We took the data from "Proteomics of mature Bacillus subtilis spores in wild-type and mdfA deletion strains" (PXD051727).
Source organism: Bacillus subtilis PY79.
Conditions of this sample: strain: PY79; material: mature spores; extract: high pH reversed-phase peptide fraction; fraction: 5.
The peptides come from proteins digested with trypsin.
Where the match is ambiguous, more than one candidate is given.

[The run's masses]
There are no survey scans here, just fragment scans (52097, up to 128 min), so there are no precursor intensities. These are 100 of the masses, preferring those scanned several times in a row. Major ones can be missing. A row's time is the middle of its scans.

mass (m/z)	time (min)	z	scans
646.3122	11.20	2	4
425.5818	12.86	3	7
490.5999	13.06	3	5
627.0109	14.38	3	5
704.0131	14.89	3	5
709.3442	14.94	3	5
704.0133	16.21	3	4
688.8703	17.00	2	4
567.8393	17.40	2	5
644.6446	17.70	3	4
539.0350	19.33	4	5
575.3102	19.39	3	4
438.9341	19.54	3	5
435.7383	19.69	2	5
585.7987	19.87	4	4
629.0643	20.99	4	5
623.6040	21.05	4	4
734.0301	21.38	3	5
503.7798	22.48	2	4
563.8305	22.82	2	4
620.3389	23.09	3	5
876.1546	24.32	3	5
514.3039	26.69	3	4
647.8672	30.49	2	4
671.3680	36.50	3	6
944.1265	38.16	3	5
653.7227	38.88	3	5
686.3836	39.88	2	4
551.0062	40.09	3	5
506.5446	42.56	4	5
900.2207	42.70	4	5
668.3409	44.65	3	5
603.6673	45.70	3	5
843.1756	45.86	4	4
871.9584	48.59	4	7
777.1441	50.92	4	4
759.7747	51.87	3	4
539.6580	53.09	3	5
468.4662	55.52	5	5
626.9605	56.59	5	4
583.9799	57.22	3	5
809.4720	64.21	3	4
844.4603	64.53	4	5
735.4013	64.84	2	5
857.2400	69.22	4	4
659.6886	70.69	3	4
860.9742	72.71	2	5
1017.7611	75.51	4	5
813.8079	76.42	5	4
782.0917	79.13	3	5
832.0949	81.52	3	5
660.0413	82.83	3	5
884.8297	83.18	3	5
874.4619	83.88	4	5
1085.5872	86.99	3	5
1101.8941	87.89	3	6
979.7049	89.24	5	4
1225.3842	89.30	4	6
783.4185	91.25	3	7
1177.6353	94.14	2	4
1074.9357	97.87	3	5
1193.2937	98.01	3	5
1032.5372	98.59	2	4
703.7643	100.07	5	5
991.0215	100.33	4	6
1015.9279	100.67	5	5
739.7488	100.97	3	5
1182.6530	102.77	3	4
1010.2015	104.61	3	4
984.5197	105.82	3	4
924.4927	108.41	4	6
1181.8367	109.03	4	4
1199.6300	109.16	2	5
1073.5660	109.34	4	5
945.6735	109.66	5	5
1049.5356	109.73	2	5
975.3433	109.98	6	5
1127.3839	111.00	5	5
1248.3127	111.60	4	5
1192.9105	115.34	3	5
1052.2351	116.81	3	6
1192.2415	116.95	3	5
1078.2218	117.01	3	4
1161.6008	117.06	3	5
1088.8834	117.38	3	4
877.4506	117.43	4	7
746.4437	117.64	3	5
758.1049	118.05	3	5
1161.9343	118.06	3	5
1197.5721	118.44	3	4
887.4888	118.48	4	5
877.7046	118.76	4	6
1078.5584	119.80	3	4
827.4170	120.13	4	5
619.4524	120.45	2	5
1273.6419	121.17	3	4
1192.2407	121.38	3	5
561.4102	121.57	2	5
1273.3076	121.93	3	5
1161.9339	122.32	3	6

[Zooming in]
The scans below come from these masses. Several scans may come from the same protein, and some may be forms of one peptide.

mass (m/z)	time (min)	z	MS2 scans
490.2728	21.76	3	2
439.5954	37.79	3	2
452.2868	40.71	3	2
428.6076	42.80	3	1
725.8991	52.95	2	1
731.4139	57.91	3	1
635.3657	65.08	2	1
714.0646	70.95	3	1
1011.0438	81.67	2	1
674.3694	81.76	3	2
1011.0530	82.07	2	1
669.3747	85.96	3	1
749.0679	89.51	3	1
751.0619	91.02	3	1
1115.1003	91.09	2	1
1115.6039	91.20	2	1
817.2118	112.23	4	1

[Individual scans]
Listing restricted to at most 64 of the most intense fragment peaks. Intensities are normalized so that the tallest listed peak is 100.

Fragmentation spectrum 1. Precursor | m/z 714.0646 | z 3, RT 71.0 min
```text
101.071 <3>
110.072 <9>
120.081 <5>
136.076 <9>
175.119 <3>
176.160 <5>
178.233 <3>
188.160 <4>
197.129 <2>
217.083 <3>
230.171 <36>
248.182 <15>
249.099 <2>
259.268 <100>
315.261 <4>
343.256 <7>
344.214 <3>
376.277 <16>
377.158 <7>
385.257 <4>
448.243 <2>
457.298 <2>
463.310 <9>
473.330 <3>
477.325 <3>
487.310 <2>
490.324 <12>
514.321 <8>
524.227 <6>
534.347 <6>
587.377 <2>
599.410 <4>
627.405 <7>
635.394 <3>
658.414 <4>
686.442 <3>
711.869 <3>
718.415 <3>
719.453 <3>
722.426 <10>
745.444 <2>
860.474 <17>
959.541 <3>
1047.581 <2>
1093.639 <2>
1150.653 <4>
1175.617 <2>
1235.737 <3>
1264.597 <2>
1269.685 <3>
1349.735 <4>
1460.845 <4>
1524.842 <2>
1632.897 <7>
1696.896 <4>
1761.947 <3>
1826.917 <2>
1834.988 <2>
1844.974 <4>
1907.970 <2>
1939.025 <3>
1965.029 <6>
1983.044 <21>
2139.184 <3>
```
Peaks accounted for:
  376.28 y1 +K[TMT6plex]
  463.31 y2 +S
  534.35 y3 +A
  635.39 y4 +T
  722.43 y5 +S
  343.26 b1 +[TMT6plex]-I
  490.32 b2 +F
  587.38 b3 +P
  658.41 b4 +A
  745.44 b5 +S
  860.47 b6 +D
  959.54 b7 +V
  1175.62 b9 +SE
  315.26 a1
  101.07 immonium Q
  120.08 immonium F
  230.17 whole tag
Shortlist:
#1 [TMT6plex]-IFPASDVSEQISTASK[TMT6plex] at M+2 [near certain]
From: Glycogen phosphorylase (glgP, P39123)

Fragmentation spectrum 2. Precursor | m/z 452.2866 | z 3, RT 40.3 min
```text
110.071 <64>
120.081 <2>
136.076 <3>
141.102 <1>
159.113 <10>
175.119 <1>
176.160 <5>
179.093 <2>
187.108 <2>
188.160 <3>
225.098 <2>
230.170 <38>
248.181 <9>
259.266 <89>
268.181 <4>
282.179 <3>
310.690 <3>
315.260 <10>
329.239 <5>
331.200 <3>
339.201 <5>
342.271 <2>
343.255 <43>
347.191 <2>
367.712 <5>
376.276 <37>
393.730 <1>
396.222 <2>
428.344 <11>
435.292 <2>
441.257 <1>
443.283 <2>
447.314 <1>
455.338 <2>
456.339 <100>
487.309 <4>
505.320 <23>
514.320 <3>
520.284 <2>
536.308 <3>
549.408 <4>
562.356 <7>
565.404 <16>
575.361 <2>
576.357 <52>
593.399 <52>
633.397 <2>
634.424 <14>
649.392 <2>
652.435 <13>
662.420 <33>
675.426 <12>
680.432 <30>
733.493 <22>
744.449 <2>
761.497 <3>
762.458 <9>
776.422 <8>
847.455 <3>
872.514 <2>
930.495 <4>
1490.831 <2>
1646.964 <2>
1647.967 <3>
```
Peaks accounted for:
  376.28 y1 +K[TMT6plex]
  505.32 y2 +E
  576.36 y3 +A
  675.43 y4 +V
  762.46 y5 +S
  343.26 b1 +[TMT6plex]-L
  456.34 b2 +I
  593.40 b3 +H
  680.43 b4 +S
  487.31 y2-18
  744.45 y5-18
  441.26 y6-18^2
  662.42 b4-18
  761.50 b5-18
  315.26 a1
  428.34 a2
  565.40 a3
  652.44 a4
  159.11 int(SV-28)
  187.11 int(SV)
  225.10 int(HS)
  110.07 immonium H
  230.17 whole tag
Shortlist:
#1 [TMT6plex]-LIHSVAEK[TMT6plex] [near certain]
From: Glycogen phosphorylase (glgP, P39123)

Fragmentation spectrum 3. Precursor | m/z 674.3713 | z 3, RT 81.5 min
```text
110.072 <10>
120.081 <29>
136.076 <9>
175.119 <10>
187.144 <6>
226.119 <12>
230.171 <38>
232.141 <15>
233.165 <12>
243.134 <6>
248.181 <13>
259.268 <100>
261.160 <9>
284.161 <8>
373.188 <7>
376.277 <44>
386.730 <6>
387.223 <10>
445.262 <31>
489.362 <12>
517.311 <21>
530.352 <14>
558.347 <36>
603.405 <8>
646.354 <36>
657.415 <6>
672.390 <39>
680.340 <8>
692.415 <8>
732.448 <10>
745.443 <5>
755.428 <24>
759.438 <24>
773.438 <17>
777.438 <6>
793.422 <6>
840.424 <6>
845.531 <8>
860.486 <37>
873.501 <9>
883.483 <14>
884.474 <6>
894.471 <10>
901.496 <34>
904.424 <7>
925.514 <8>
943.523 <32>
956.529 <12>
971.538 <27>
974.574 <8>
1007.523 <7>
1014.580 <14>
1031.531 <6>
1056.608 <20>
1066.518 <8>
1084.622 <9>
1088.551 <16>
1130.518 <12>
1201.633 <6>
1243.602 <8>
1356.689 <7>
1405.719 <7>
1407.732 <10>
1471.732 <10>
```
Peaks accounted for:
  175.12 y1 +R
  517.31 y5
  646.35 y6 +E
  759.44 y7 +I
  860.49 y8 +T
  1007.52 y9 +M[Oxidation]
  445.26 b2 +[TMT6plex]-TN
  558.35 b3 +I
  672.39 b4 +N
  773.44 b5 +T
  901.50 b6 +Q
  1014.58 b7 +L
  943.52 y9-64
  1056.61 y10-64
  755.43 b5-18
  883.48 b6-18
  884.47 b6-17
  530.35 a3
  745.44 a5
  873.50 a6
  230.17 whole tag
Shortlist:
#1 [TMT6plex]-TNINTQLM[Oxidation]TIEAAVTR [near certain]
From: Alpha-galactosidase (melA, O34645)

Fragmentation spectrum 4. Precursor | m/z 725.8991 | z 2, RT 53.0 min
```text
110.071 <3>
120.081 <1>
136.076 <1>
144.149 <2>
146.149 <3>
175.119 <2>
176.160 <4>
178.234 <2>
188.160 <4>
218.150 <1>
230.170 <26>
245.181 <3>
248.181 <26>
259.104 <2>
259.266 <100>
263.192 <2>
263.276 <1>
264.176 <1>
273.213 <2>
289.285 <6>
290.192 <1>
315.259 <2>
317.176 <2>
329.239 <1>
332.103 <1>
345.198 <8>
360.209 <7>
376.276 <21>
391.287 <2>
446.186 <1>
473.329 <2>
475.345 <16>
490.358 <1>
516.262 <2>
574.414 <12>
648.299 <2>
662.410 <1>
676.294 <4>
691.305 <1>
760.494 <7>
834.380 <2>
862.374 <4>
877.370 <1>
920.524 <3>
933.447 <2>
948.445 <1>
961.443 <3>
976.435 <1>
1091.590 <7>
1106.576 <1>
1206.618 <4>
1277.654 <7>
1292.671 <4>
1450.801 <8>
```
Peaks accounted for: none
Shortlist: unknown

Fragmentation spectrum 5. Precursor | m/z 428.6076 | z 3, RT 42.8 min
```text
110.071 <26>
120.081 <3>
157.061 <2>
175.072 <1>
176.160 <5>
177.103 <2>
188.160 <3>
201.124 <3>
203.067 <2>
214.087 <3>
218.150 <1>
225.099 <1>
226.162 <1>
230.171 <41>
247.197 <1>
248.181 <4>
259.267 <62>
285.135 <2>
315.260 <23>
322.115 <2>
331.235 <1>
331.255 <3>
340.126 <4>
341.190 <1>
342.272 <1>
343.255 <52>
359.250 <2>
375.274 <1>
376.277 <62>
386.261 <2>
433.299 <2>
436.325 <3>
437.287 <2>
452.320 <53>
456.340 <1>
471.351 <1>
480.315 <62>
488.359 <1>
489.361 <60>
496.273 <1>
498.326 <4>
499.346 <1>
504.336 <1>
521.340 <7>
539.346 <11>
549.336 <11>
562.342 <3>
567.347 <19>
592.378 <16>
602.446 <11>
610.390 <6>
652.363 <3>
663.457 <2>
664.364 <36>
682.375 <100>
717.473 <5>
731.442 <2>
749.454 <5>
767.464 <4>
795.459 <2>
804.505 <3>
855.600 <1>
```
Peaks accounted for:
  376.28 y1 +K[TMT6plex]
  489.36 y2 +L
  602.45 y3 +I
  717.47 y4 +D
  804.51 y5 +S
  343.26 b1 +[TMT6plex]-I
  480.32 b2 +H
  567.35 b3 +S
  682.38 b4 +D
  795.46 b5 +I
  359.25 y1-17
  471.35 y2-18
  549.34 b3-18
  664.36 b4-18
  315.26 a1
  452.32 a2
  767.46 a5
  175.07 int(SD-28)
  203.07 int(SD)
  225.10 int(HS)
  322.12 int(HSD-18)
  340.13 int(HSD)
  110.07 immonium H
  230.17 whole tag
Shortlist:
#1 [TMT6plex]-IHSDILK[TMT6plex] [near certain]
From: Glycogen phosphorylase (glgP, P39123)

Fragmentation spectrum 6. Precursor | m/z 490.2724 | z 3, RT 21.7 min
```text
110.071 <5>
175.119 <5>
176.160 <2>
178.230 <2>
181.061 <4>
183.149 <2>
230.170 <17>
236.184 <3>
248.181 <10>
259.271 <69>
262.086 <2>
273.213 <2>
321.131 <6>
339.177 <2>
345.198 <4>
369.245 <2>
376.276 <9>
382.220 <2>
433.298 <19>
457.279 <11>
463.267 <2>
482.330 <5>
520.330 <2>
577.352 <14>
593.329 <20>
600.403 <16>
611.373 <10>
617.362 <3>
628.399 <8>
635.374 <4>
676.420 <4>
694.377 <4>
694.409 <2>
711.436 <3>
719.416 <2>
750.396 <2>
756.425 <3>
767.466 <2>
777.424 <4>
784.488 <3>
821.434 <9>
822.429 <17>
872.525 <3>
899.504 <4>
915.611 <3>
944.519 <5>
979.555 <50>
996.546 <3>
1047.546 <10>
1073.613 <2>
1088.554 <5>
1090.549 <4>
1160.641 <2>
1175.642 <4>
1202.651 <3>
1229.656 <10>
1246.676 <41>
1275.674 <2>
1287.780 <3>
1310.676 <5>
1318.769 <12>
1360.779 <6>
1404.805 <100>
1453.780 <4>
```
Peaks accounted for:
  376.28 y1 +K[TMT6plex]
  433.30 y2 +G
  593.33 y3 +C[Carbamidomethyl]
  694.38 y4 +T
  628.40 b3 +[TMT6plex]-RLE
  339.18 y4-17^2
  482.33 b2-17
  611.37 b3-17
  711.44 b4-64
  600.40 a3
  230.17 whole tag
Shortlist:
#1 [TMT6plex]-RLEM[Oxidation]TC[Carbamidomethyl]GK[TMT6plex] [near certain]
From: Glycogen phosphorylase (glgP, P39123)

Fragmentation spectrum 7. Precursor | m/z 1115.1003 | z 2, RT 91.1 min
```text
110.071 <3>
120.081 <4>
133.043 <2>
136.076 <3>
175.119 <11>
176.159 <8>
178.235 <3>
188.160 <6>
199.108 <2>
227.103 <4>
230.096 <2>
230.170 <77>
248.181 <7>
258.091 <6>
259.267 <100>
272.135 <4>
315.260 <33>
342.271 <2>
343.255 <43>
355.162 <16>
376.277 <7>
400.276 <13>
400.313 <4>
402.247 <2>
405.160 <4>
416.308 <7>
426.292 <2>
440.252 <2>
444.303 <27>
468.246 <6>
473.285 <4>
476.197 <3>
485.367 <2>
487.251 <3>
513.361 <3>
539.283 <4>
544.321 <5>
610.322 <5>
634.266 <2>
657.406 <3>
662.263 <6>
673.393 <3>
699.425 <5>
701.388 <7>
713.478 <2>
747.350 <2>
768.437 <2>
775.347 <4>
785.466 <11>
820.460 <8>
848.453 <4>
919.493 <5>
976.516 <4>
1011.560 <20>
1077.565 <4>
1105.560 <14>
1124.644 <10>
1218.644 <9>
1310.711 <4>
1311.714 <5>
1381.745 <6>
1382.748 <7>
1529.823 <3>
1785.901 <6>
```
Peaks accounted for:
  175.12 y1 +R
  402.25 y3 +LN
  473.29 y4 +A
  544.32 y5 +A
  657.41 y6 +L
  785.47 y7 +Q
  1011.56 y9 +PE
  1124.64 y10 +L
  1310.71 y12 +GE
  1381.75 y13 +A
  1785.90 y16 +PC[Carbamidomethyl]F
  343.26 b1 +[TMT6plex]-I
  444.30 b2 +T
  701.39 b4 +PC[Carbamidomethyl]
  848.45 b5 +F
  919.49 b6 +A
  976.52 b7 +G
  1105.56 b8 +E
  1218.64 b9 +L
  272.14 y2-17
  768.44 y7-17
  426.29 b2-18
  315.26 a1
  416.31 a2
  513.36 a3
  673.39 a4
  820.46 a5
  1077.57 a8
  199.11 int(TP)
  227.10 int(PE)
  230.10 int(PC[Carbamidomethyl]-28)
  258.09 int(PC[Carbamidomethyl])
  355.16 int(PEQ)
  405.16 int(PC[Carbamidomethyl]F)
  468.25 int(LPEQ)
  476.20 int(PC[Carbamidomethyl]FA)
  539.28 int(PEQLA)
  610.32 int(PEQLAA)
  662.26 int(PC[Carbamidomethyl]FAGE)
  120.08 immonium F
  133.04 immonium C(cam)
  230.17 whole tag
  1311.71 y12 M+1
  1382.75 y13 M+1
Shortlist:
#1 [TMT6plex]-ITPC[Carbamidomethyl]FAGELPEQLAALNR [near certain]
From: Alpha-galactosidase (melA, O34645)

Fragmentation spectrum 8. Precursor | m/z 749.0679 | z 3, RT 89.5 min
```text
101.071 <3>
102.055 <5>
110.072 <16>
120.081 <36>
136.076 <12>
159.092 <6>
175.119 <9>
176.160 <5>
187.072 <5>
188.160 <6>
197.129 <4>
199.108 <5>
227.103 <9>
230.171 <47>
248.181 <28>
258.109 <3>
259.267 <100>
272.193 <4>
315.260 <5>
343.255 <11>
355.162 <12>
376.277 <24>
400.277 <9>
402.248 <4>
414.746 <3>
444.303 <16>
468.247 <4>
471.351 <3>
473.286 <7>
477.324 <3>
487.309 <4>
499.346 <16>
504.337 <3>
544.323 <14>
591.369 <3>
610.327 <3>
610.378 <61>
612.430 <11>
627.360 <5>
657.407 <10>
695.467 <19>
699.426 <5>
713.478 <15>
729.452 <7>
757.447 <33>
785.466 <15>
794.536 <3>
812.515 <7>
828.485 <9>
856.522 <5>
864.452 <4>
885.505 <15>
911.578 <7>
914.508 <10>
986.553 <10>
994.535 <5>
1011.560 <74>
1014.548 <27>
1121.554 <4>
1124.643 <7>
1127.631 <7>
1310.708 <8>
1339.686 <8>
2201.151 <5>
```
Compared with scan 7, this peptide measures about 16.00 Da heavier. Shared peaks include scan 7's y3, y4, y5, y6, y7, y9, y10 and y12. Shifted by that mass: scan 7's b5 to 864.45, b8 to 1121.55.
Peaks accounted for:
  175.12 y1 +R
  402.25 y3 +LN
  473.29 y4 +A
  544.32 y5 +A
  657.41 y6 +L
  785.47 y7 +Q
  914.51 y8 +E
  1011.56 y9 +P
  1124.64 y10 +L
  1310.71 y12 +GE
  343.26 b1 +[TMT6plex]-I
  444.30 b2 +T
  864.45 b5 +P[Oxidation]C[Carbamidomethyl]F
  1121.55 b8 +AGE
  994.54 y9-17
  315.26 a1
  258.11 int(AGE)
  355.16 int(PEQ)
  468.25 int(LPEQ)
  101.07 immonium Q
  102.06 immonium E
  120.08 immonium F
  230.17 whole tag
Shortlist:
#1 [TMT6plex]-ITP[Oxidation]C[Carbamidomethyl]FAGELPEQLAALNR [likely]
From: Alpha-galactosidase (melA, O34645), if the peptide is right

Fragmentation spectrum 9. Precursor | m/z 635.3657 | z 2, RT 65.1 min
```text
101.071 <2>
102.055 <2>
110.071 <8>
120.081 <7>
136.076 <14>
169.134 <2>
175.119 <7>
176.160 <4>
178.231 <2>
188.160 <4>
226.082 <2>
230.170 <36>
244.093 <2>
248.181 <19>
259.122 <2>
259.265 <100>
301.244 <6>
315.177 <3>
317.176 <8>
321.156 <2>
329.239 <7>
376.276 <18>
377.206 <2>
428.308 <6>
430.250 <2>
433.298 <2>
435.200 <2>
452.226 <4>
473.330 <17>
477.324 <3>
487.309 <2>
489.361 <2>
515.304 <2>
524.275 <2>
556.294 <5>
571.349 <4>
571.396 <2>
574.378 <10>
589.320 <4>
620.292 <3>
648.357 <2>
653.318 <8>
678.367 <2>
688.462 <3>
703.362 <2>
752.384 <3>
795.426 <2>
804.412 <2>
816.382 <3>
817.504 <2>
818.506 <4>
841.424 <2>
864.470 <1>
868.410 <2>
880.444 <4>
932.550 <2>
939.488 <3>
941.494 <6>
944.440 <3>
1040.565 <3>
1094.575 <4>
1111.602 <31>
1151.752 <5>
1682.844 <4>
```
Peaks accounted for:
  175.12 y1 +R
  452.23 y3 +NY
  841.42 y6 +FLE
  329.24 b1 +[TMT6plex]-V
  428.31 b2 +V
  688.46 b4 +FL
  817.50 b5 +E
  321.16 y2-17
  435.20 y3-17
  301.24 a1
  102.06 immonium E
  120.08 immonium F
  136.08 immonium Y
  230.17 whole tag
  818.51 b5 M+1
Shortlist:
#1 [TMT6plex]-VVFLENYR at M+1 [toss-up]
From: Glycogen phosphorylase (glgP, P39123), if the peptide is right

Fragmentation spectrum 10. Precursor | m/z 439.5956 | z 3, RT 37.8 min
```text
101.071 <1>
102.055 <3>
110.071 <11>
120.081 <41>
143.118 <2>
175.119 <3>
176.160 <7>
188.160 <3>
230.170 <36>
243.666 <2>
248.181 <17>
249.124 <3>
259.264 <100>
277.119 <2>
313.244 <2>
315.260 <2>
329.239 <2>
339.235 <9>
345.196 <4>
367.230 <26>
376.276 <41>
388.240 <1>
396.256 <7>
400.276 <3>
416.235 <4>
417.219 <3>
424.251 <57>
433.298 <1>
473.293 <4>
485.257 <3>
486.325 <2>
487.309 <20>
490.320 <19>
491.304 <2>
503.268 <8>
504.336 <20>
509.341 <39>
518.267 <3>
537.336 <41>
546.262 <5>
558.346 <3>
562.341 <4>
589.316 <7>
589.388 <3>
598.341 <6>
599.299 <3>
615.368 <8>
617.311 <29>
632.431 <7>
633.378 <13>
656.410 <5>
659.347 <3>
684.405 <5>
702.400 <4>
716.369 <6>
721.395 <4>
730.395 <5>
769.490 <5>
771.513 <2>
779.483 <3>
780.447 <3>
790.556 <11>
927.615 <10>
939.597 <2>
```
Peaks accounted for:
  376.28 y1 +K[TMT6plex]
  504.34 y2 +Q
  633.38 y3 +E
  780.45 y4 +F
  367.23 b1 +[TMT6plex]-H
  424.25 b2 +G
  537.34 b3 +L
  684.41 b4 +F
  486.33 y2-18
  487.31 y2-17
  615.37 y3-18
  339.24 a1
  396.26 a2
  509.34 a3
  656.41 a4
  249.12 int(FE-28)
  277.12 int(FE)
  101.07 immonium Q
  102.06 immonium E
  110.07 immonium H
  120.08 immonium F
  230.17 whole tag
Shortlist:
#1 [TMT6plex]-HGLFEQK[TMT6plex] [near certain]
From: Glycogen phosphorylase (glgP, P39123)

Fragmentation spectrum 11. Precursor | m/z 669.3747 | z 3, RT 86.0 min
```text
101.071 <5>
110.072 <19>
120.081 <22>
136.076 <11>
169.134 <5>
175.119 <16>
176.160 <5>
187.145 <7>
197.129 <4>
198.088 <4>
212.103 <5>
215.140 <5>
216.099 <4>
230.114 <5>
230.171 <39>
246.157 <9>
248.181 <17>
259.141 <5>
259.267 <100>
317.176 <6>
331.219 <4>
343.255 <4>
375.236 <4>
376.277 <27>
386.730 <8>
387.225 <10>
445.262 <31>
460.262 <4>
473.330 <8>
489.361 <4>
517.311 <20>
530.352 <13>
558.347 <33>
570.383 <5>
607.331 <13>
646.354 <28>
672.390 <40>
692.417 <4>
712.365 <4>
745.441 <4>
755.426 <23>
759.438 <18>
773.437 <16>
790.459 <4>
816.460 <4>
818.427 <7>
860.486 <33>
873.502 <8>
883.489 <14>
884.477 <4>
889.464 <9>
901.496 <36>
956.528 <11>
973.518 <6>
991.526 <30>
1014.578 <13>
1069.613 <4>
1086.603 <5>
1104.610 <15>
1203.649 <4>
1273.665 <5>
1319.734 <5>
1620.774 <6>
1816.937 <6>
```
Peaks accounted for:
  175.12 y1 +R
  375.24 y3 +VT
  517.31 y5 +AA
  646.35 y6 +E
  759.44 y7 +I
  860.49 y8 +T
  991.53 y9 +M
  1104.61 y10 +L
  331.22 b1 +[TMT6plex]-T
  445.26 b2 +N
  558.35 b3 +I
  672.39 b4 +N
  773.44 b5 +T
  901.50 b6 +Q
  1014.58 b7 +L
  259.14 y2-17
  973.52 y9-18
  1086.60 y10-18
  755.43 b5-18
  883.49 b6-18
  884.48 b6-17
  530.35 a3
  745.44 a5
  873.50 a6
  187.15 int(TI-28)
  197.13 int(TI-18)
  198.09 int(NT-18)
  212.10 int(TQ-18)
  215.14 int(TI)
  216.10 int(NT)
  230.11 int(TQ)
  101.07 immonium Q
  230.17 whole tag
Shortlist:
#1 [TMT6plex]-TNINTQLMTIEAAVTR at M+1 [near certain]
From: Alpha-galactosidase (melA, O34645)

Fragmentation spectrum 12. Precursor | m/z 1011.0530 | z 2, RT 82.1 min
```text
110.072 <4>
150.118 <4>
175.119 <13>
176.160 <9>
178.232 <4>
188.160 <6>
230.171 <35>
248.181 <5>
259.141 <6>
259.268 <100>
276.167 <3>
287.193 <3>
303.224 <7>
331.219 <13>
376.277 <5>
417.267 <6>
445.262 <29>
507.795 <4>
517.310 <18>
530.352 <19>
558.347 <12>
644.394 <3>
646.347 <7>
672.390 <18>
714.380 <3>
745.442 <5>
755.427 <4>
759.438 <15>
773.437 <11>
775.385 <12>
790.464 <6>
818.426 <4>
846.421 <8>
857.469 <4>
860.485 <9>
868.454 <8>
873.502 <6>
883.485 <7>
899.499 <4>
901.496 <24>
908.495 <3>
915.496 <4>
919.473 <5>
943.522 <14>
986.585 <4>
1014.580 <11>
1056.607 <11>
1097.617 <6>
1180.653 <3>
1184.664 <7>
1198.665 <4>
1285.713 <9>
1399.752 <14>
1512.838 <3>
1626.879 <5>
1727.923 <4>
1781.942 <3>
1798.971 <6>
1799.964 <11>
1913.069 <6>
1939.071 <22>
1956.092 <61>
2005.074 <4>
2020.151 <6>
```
Same neutral mass as scan 3, at another charge. Recurring here: scan 3's b5, b6, b7, y1, y5, y6, y7 and y8.
Peaks accounted for:
  175.12 y1 +R
  276.17 y2 +T
  517.31 y5 +AAV
  646.35 y6 +E
  759.44 y7 +I
  860.49 y8 +T
  331.22 b1 +[TMT6plex]-T
  445.26 b2 +N
  558.35 b3 +I
  672.39 b4 +N
  773.44 b5 +T
  901.50 b6 +Q
  1014.58 b7 +L
  259.14 y2-17
  943.52 y9-64
  1056.61 y10-64
  1184.66 y11-64
  1285.71 y12-64
  1399.75 y13-64
  1512.84 y14-64
  1626.88 y15-64
  755.43 b5-18
  883.49 b6-18
  1097.62 b8-64
  1198.67 b9-64
  1727.92 b14-18
  303.22 a1
  417.27 a2
  530.35 a3
  644.39 a4
  745.44 a5
  873.50 a6
  986.59 a7
  230.17 whole tag
Shortlist:
#1 [TMT6plex]-TNINTQLM[Oxidation]TIEAAVTR [near certain]
From: Alpha-galactosidase (melA, O34645)

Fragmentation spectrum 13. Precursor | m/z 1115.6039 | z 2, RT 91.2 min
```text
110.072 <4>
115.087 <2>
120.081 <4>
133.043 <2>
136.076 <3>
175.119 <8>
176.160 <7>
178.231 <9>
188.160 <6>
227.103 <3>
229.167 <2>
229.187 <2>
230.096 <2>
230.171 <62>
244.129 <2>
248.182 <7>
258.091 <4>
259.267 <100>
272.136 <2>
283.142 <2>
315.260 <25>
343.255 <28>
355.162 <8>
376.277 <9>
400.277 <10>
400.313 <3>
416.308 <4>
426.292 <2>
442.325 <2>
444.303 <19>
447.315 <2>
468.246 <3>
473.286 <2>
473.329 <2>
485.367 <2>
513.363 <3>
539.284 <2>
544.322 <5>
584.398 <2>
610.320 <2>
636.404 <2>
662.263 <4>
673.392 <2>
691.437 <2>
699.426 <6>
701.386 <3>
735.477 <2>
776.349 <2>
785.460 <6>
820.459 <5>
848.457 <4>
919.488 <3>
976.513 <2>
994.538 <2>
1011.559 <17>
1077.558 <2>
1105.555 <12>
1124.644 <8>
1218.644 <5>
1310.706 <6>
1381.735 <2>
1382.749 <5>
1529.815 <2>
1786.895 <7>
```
Peaks accounted for:
  175.12 y1 +R
  473.29 y4 +ALN
  544.32 y5 +A
  785.46 y7 +QL
  1011.56 y9 +PE
  1124.64 y10 +L
  1310.71 y12 +GE
  1381.74 y13 +A
  343.26 b1 +[TMT6plex]-I
  444.30 b2 +T
  701.39 b4 +PC[Carbamidomethyl]
  848.46 b5 +F
  919.49 b6 +A
  976.51 b7 +G
  1105.56 b8 +E
  1218.64 b9 +L
  272.14 y2-17
  994.54 y9-17
  426.29 b2-18
  315.26 a1
  416.31 a2
  513.36 a3
  673.39 a4
  820.46 a5
  1077.56 a8
  355.16 int(PEQ)
  468.25 int(LPEQ)
  539.28 int(PEQLA)
  610.32 int(PEQLAA)
  662.26 int(PC[Carbamidomethyl]FAGE)
  120.08 immonium F
  133.04 immonium C(cam)
  230.17 whole tag
  1382.75 y13 M+1
Shortlist:
#1 [TMT6plex]-ITPC[Carbamidomethyl]FAGELPEQLAALNR at M+1 [near certain]
From: Alpha-galactosidase (melA, O34645)

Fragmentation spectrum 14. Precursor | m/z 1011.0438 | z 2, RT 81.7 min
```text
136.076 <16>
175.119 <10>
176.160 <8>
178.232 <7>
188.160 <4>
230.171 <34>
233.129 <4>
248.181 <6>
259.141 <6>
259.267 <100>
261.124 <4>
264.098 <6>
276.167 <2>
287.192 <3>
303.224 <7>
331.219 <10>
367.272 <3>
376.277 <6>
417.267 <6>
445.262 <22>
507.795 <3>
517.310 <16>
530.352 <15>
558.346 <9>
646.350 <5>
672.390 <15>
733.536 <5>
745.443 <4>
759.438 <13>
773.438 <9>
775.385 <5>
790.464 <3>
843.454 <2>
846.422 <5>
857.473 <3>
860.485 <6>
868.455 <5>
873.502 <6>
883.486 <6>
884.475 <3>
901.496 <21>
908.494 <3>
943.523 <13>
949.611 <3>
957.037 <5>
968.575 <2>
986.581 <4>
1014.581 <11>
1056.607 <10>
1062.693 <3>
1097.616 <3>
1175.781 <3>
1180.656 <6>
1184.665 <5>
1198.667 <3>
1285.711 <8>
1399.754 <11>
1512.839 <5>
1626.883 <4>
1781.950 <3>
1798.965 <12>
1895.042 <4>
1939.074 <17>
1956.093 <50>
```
Same precursor as scan 12 and at about the same time. Recurring here: that scan's b6, b7, y1, y2, y5, y6, y7 and y8.
Peaks accounted for:
  175.12 y1 +R
  276.17 y2 +T
  517.31 y5 +AAV
  646.35 y6 +E
  759.44 y7 +I
  860.49 y8 +T
  331.22 b1 +[TMT6plex]-T
  445.26 b2 +N
  558.35 b3 +I
  672.39 b4 +N
  773.44 b5 +T
  901.50 b6 +Q
  1014.58 b7 +L
  259.14 y2-17
  843.45 y8-17
  943.52 y9-64
  1056.61 y10-64
  1184.67 y11-64
  1285.71 y12-64
  1399.75 y13-64
  1512.84 y14-64
  1626.88 y15-64
  883.49 b6-18
  884.48 b6-17
  1097.62 b8-64
  1198.67 b9-64
  303.22 a1
  417.27 a2
  530.35 a3
  745.44 a5
  873.50 a6
  986.58 a7
  230.17 whole tag
Shortlist:
#1 [TMT6plex]-TNINTQLM[Oxidation]TIEAAVTR [near certain]
From: Alpha-galactosidase (melA, O34645)

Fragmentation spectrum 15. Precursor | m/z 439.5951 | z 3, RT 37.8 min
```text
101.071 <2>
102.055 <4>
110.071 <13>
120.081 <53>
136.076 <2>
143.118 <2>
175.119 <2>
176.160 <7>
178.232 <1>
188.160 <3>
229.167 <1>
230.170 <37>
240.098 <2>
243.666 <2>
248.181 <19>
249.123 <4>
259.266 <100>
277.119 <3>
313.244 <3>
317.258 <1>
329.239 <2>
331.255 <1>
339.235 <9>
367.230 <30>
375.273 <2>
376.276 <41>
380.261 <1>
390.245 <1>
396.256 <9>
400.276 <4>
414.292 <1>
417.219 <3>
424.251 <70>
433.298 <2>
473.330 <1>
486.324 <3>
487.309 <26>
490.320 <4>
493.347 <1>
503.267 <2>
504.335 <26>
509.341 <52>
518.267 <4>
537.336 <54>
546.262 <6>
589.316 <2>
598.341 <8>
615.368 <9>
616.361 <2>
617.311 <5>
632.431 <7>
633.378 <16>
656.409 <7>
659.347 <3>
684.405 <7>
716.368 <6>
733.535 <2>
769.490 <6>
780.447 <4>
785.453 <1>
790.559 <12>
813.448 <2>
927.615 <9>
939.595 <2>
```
Same precursor as scan 10 and at about the same time. Recurring here: that scan's b1, b2, b3, b4, y1, y2, y3 and y4.
Peaks accounted for:
  376.28 y1 +K[TMT6plex]
  504.34 y2 +Q
  633.38 y3 +E
  780.45 y4 +F
  367.23 b1 +[TMT6plex]-H
  424.25 b2 +G
  537.34 b3 +L
  684.41 b4 +F
  813.45 b5 +E
  486.32 y2-18
  487.31 y2-17
  615.37 y3-18
  339.24 a1
  396.26 a2
  509.34 a3
  656.41 a4
  785.45 a5
  249.12 int(FE-28)
  277.12 int(FE)
  101.07 immonium Q
  102.06 immonium E
  110.07 immonium H
  120.08 immonium F
  230.17 whole tag
Shortlist:
#1 [TMT6plex]-HGLFEQK[TMT6plex] [near certain]
From: Glycogen phosphorylase (glgP, P39123)

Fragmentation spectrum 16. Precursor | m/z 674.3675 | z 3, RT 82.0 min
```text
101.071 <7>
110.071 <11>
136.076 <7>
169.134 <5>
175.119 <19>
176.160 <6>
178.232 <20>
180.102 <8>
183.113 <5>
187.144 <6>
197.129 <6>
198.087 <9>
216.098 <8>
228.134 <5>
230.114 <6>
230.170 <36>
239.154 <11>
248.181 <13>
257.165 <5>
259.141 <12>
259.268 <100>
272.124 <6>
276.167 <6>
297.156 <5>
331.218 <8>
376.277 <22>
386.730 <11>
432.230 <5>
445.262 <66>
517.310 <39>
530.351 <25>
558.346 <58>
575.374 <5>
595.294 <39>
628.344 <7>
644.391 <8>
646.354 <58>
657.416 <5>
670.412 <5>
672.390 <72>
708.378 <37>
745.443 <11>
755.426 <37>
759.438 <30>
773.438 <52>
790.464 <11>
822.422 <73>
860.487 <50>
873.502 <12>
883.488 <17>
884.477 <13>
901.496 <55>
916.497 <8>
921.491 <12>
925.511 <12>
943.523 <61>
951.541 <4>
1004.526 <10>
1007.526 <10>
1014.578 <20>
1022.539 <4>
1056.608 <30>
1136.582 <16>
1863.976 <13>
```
Same neutral mass as scan 14, at another charge and at about the same time. The peaks in common include that scan's b6, b7, y1, y2, y5, y6, y7 and y8.
Peaks accounted for:
  175.12 y1 +R
  276.17 y2 +T
  517.31 y5 +AAV
  646.35 y6 +E
  759.44 y7 +I
  860.49 y8 +T
  1007.53 y9 +M[Oxidation]
  331.22 b1 +[TMT6plex]-T
  445.26 b2 +N
  558.35 b3 +I
  672.39 b4 +N
  773.44 b5 +T
  901.50 b6 +Q
  1014.58 b7 +L
  259.14 y2-17
  628.34 y6-18
  943.52 y9-64
  1056.61 y10-64
  755.43 b5-18
  883.49 b6-18
  884.48 b6-17
  530.35 a3
  644.39 a4
  745.44 a5
  873.50 a6
  198.09 int(NT-18)
  216.10 int(NT)
  228.13 int(NI)
  230.11 int(TQ)
  272.12 int(EAA)
  101.07 immonium Q
  230.17 whole tag
Shortlist:
#1 [TMT6plex]-TNINTQLM[Oxidation]TIEAAVTR [near certain]
From: Alpha-galactosidase (melA, O34645)

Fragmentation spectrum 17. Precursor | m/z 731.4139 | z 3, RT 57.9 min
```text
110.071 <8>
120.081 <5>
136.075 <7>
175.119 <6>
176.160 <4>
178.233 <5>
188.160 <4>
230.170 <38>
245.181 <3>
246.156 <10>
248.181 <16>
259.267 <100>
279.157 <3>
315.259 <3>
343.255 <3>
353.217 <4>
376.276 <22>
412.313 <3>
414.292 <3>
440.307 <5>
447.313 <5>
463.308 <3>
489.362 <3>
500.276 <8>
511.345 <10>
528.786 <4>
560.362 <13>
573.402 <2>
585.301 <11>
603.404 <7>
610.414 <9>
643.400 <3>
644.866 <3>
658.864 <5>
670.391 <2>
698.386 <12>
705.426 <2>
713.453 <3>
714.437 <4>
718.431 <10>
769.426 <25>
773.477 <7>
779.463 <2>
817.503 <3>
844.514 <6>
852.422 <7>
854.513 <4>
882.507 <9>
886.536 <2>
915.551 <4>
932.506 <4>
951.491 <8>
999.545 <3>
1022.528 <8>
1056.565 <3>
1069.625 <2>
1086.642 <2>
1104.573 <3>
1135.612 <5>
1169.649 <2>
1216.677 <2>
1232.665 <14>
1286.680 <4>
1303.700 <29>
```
Peaks accounted for:
  376.28 y1 +K[TMT6plex]
  447.31 y2 +A
  603.40 y4 +GV
  718.43 y5 +N[Deamidated]
  817.50 y6 +V
  585.30 b3 +[TMT6plex]-M[Oxidation]AH
  698.39 b4 +L
  769.43 b5 +A
  882.51 b6 +I
  705.43 b5-64
  670.39 a4
  854.51 a6
  110.07 immonium H
  136.08 immonium Y
  230.17 whole tag
Shortlist:
#1 [TMT6plex]-M[Oxidation]AHLAIVGSYSVN[Deamidated]GVAK[TMT6plex] [near certain]
From: Glycogen phosphorylase (glgP, P39123)

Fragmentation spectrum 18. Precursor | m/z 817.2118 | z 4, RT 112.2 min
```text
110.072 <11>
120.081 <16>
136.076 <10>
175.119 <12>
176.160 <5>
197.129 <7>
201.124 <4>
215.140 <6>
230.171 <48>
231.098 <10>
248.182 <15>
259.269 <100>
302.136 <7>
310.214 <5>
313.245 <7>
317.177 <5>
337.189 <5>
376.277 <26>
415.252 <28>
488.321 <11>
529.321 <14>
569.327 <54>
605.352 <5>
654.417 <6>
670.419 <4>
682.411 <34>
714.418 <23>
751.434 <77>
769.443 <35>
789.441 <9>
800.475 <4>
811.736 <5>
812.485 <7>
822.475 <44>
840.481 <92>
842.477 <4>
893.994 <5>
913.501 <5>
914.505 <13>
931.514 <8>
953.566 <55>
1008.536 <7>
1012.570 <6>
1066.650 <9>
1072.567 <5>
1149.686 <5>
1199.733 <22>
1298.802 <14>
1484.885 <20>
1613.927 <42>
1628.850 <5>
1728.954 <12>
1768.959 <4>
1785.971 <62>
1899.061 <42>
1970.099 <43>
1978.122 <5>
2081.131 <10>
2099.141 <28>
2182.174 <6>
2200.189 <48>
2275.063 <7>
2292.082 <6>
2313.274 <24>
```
Peaks accounted for:
  175.12 y1 +R
  488.32 y4 +SLI
  714.42 y6 +PE
  842.48 y7 +Q
  1199.73 y8 +K[TMT6plex]
  1298.80 y9 +V
  1484.89 y10 +W
  1613.93 y11 +E
  1728.95 y12 +D
  1785.97 y13 +G
  1899.06 y14 +I
  1970.10 y15 +A
  2099.14 y16 +E
  2200.19 y17 +T
  2313.27 y18 +I
  415.25 b2 +[TMT6plex]-AN
  569.33 b4 +PG
  682.41 b5 +L
  769.44 b6 +S
  840.48 b7 +A
  953.57 b8 +I
  1066.65 b9 +I
  1768.96 y13-17
  2081.13 y16-18
  2182.17 y17-18
  751.43 b6-18
  822.48 b7-18
  1149.69 b10-18
  654.42 a5
  812.49 a7
  197.13 int(IT-18)
  201.12 int(LS)
  215.14 int(IT)
  231.10 int(TE)
  302.14 int(TEA)
  230.17 whole tag
Shortlist:
#1 [TMT6plex]-ANPGLSAIITEAIGDEWVK[TMT6plex]QPESLIR [near certain]
From: Glycogen phosphorylase (glgP, P39123)

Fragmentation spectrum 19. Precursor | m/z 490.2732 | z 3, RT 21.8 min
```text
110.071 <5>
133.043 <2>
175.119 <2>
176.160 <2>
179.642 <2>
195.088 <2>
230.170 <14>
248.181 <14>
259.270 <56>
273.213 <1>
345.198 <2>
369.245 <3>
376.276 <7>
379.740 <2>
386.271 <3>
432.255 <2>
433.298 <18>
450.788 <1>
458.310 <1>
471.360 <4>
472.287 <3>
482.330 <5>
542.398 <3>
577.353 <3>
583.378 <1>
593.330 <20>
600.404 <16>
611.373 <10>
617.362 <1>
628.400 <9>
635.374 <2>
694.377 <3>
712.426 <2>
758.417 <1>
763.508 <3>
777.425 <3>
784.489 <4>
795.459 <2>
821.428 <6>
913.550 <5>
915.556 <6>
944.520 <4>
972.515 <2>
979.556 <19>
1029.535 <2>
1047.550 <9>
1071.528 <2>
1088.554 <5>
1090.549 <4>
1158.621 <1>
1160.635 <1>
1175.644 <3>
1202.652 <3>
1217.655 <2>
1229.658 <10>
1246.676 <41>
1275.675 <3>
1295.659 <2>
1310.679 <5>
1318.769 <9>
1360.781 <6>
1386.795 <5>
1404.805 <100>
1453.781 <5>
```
The same precursor as scan 6 and at about the same time. The peaks in common include scan 6's b3, y1, y2, y3 and y4.
Peaks accounted for:
  376.28 y1 +K[TMT6plex]
  433.30 y2 +G
  593.33 y3 +C[Carbamidomethyl]
  694.38 y4 +T
  386.27 b1 +[TMT6plex]-R
  628.40 b3 +LE
  482.33 b2-17
  611.37 b3-17
  972.52 b6-64
  1029.54 b7-64
  471.36 a2
  600.40 a3
  133.04 immonium C(cam)
  230.17 whole tag
Shortlist:
#1 [TMT6plex]-RLEM[Oxidation]TC[Carbamidomethyl]GK[TMT6plex] [near certain]
From: Glycogen phosphorylase (glgP, P39123)

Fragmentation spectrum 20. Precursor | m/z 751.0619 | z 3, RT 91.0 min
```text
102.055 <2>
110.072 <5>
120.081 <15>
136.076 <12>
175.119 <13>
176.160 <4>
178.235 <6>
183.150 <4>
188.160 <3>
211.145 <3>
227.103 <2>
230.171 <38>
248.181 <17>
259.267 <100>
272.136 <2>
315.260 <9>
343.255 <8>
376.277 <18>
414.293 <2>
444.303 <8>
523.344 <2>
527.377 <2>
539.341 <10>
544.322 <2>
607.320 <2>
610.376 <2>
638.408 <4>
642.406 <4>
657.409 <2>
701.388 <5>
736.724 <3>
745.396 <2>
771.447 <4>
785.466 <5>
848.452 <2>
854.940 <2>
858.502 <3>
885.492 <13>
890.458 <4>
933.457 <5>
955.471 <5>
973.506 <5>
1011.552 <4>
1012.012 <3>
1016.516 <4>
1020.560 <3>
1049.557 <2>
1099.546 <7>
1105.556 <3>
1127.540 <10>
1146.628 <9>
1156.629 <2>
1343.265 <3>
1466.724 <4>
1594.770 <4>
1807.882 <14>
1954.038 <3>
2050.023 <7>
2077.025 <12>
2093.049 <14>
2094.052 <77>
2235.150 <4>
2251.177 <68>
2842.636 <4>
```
Against scan 7, this peptide measures about 21.98 Da heavier. Shared peaks include scan 7's b2, b4, b5, y1, y5, y6, y7 and y9. Shifted by that mass: that scan's b8 to 1127.54, y16 to 1807.88.
Peaks accounted for:
  175.12 y1 +R
  544.32 y5
  657.41 y6 +L
  785.47 y7 +Q
  1011.55 y9 +PE
  1807.88 y16
  343.26 b1 +[TMT6plex]-I
  444.30 b2 +T
  701.39 b4 +PC[Carbamidomethyl]
  848.45 b5 +F
  1127.54 b8 +AGE[Cation:Na]
  1466.72 b11 +LPE
  1594.77 b12 +Q
  272.14 y2-17
  523.34 b3-18
  315.26 a1
  1099.55 a8
  745.40 prec-17^3
  2251.18 prec
  102.06 immonium E
  120.08 immonium F
  230.17 whole tag
Shortlist:
#1 [TMT6plex]-ITPC[Carbamidomethyl]FAGELPEQLAALNR, carrying a sodium ion in place of a proton (+21.982 Da) at an undetermined site [very likely]
From: Alpha-galactosidase (melA, O34645)

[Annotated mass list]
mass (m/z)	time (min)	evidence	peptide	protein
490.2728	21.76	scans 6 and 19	[TMT6plex]-RLEM[Oxidation]TC[Carbamidomethyl]GK[TMT6plex]	glgP
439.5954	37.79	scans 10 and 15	[TMT6plex]-HGLFEQK[TMT6plex]	glgP
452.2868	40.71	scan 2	[TMT6plex]-LIHSVAEK[TMT6plex]	glgP
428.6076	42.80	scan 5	[TMT6plex]-IHSDILK[TMT6plex]	glgP
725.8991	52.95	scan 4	not assigned	-
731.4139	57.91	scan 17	[TMT6plex]-M[Oxidation]AHLAIVGSYSVN[Deamidated]GVAK[TMT6plex]	glgP
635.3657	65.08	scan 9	[TMT6plex]-VVFLENYR at M+1 (only a guess)	glgP, if the peptide is right
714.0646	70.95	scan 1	[TMT6plex]-IFPASDVSEQISTASK[TMT6plex] at M+2	glgP
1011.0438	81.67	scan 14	[TMT6plex]-TNINTQLM[Oxidation]TIEAAVTR	melA
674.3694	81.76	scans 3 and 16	[TMT6plex]-TNINTQLM[Oxidation]TIEAAVTR	melA
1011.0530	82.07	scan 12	[TMT6plex]-TNINTQLM[Oxidation]TIEAAVTR	melA
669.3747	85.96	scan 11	[TMT6plex]-TNINTQLMTIEAAVTR at M+1	melA
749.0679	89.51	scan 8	[TMT6plex]-ITP[Oxidation]C[Carbamidomethyl]FAGELPEQLAALNR (uncertain)	melA, if the peptide is right
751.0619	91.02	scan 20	[TMT6plex]-ITPC[Carbamidomethyl]FAGELPEQLAALNR and a sodium ion in place of a proton (+21.982 Da), position not fixed by the fragments	melA
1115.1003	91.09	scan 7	[TMT6plex]-ITPC[Carbamidomethyl]FAGELPEQLAALNR	melA
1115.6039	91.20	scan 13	[TMT6plex]-ITPC[Carbamidomethyl]FAGELPEQLAALNR at M+1	melA
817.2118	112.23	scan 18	[TMT6plex]-ANPGLSAIITEAIGDEWVK[TMT6plex]QPESLIR	glgP

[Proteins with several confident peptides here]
- Scans 1, 2, 5, 6, 10, 15, 17, 18 and 19: 7 peptides of Glycogen phosphorylase (glgP, P39123). These scans cover residues 15-22, 144-150, 407-430, 461-486, 588-595 and 622-637 of its 798 residues. Scan 9 may belong here too.
- Scans 3, 7, 11, 12, 13, 14, 16 and 20: 2 peptides of Alpha-galactosidase (melA, O34645). These scans cover residues 356-389 of its 432 residues. Scan 8 may belong here too.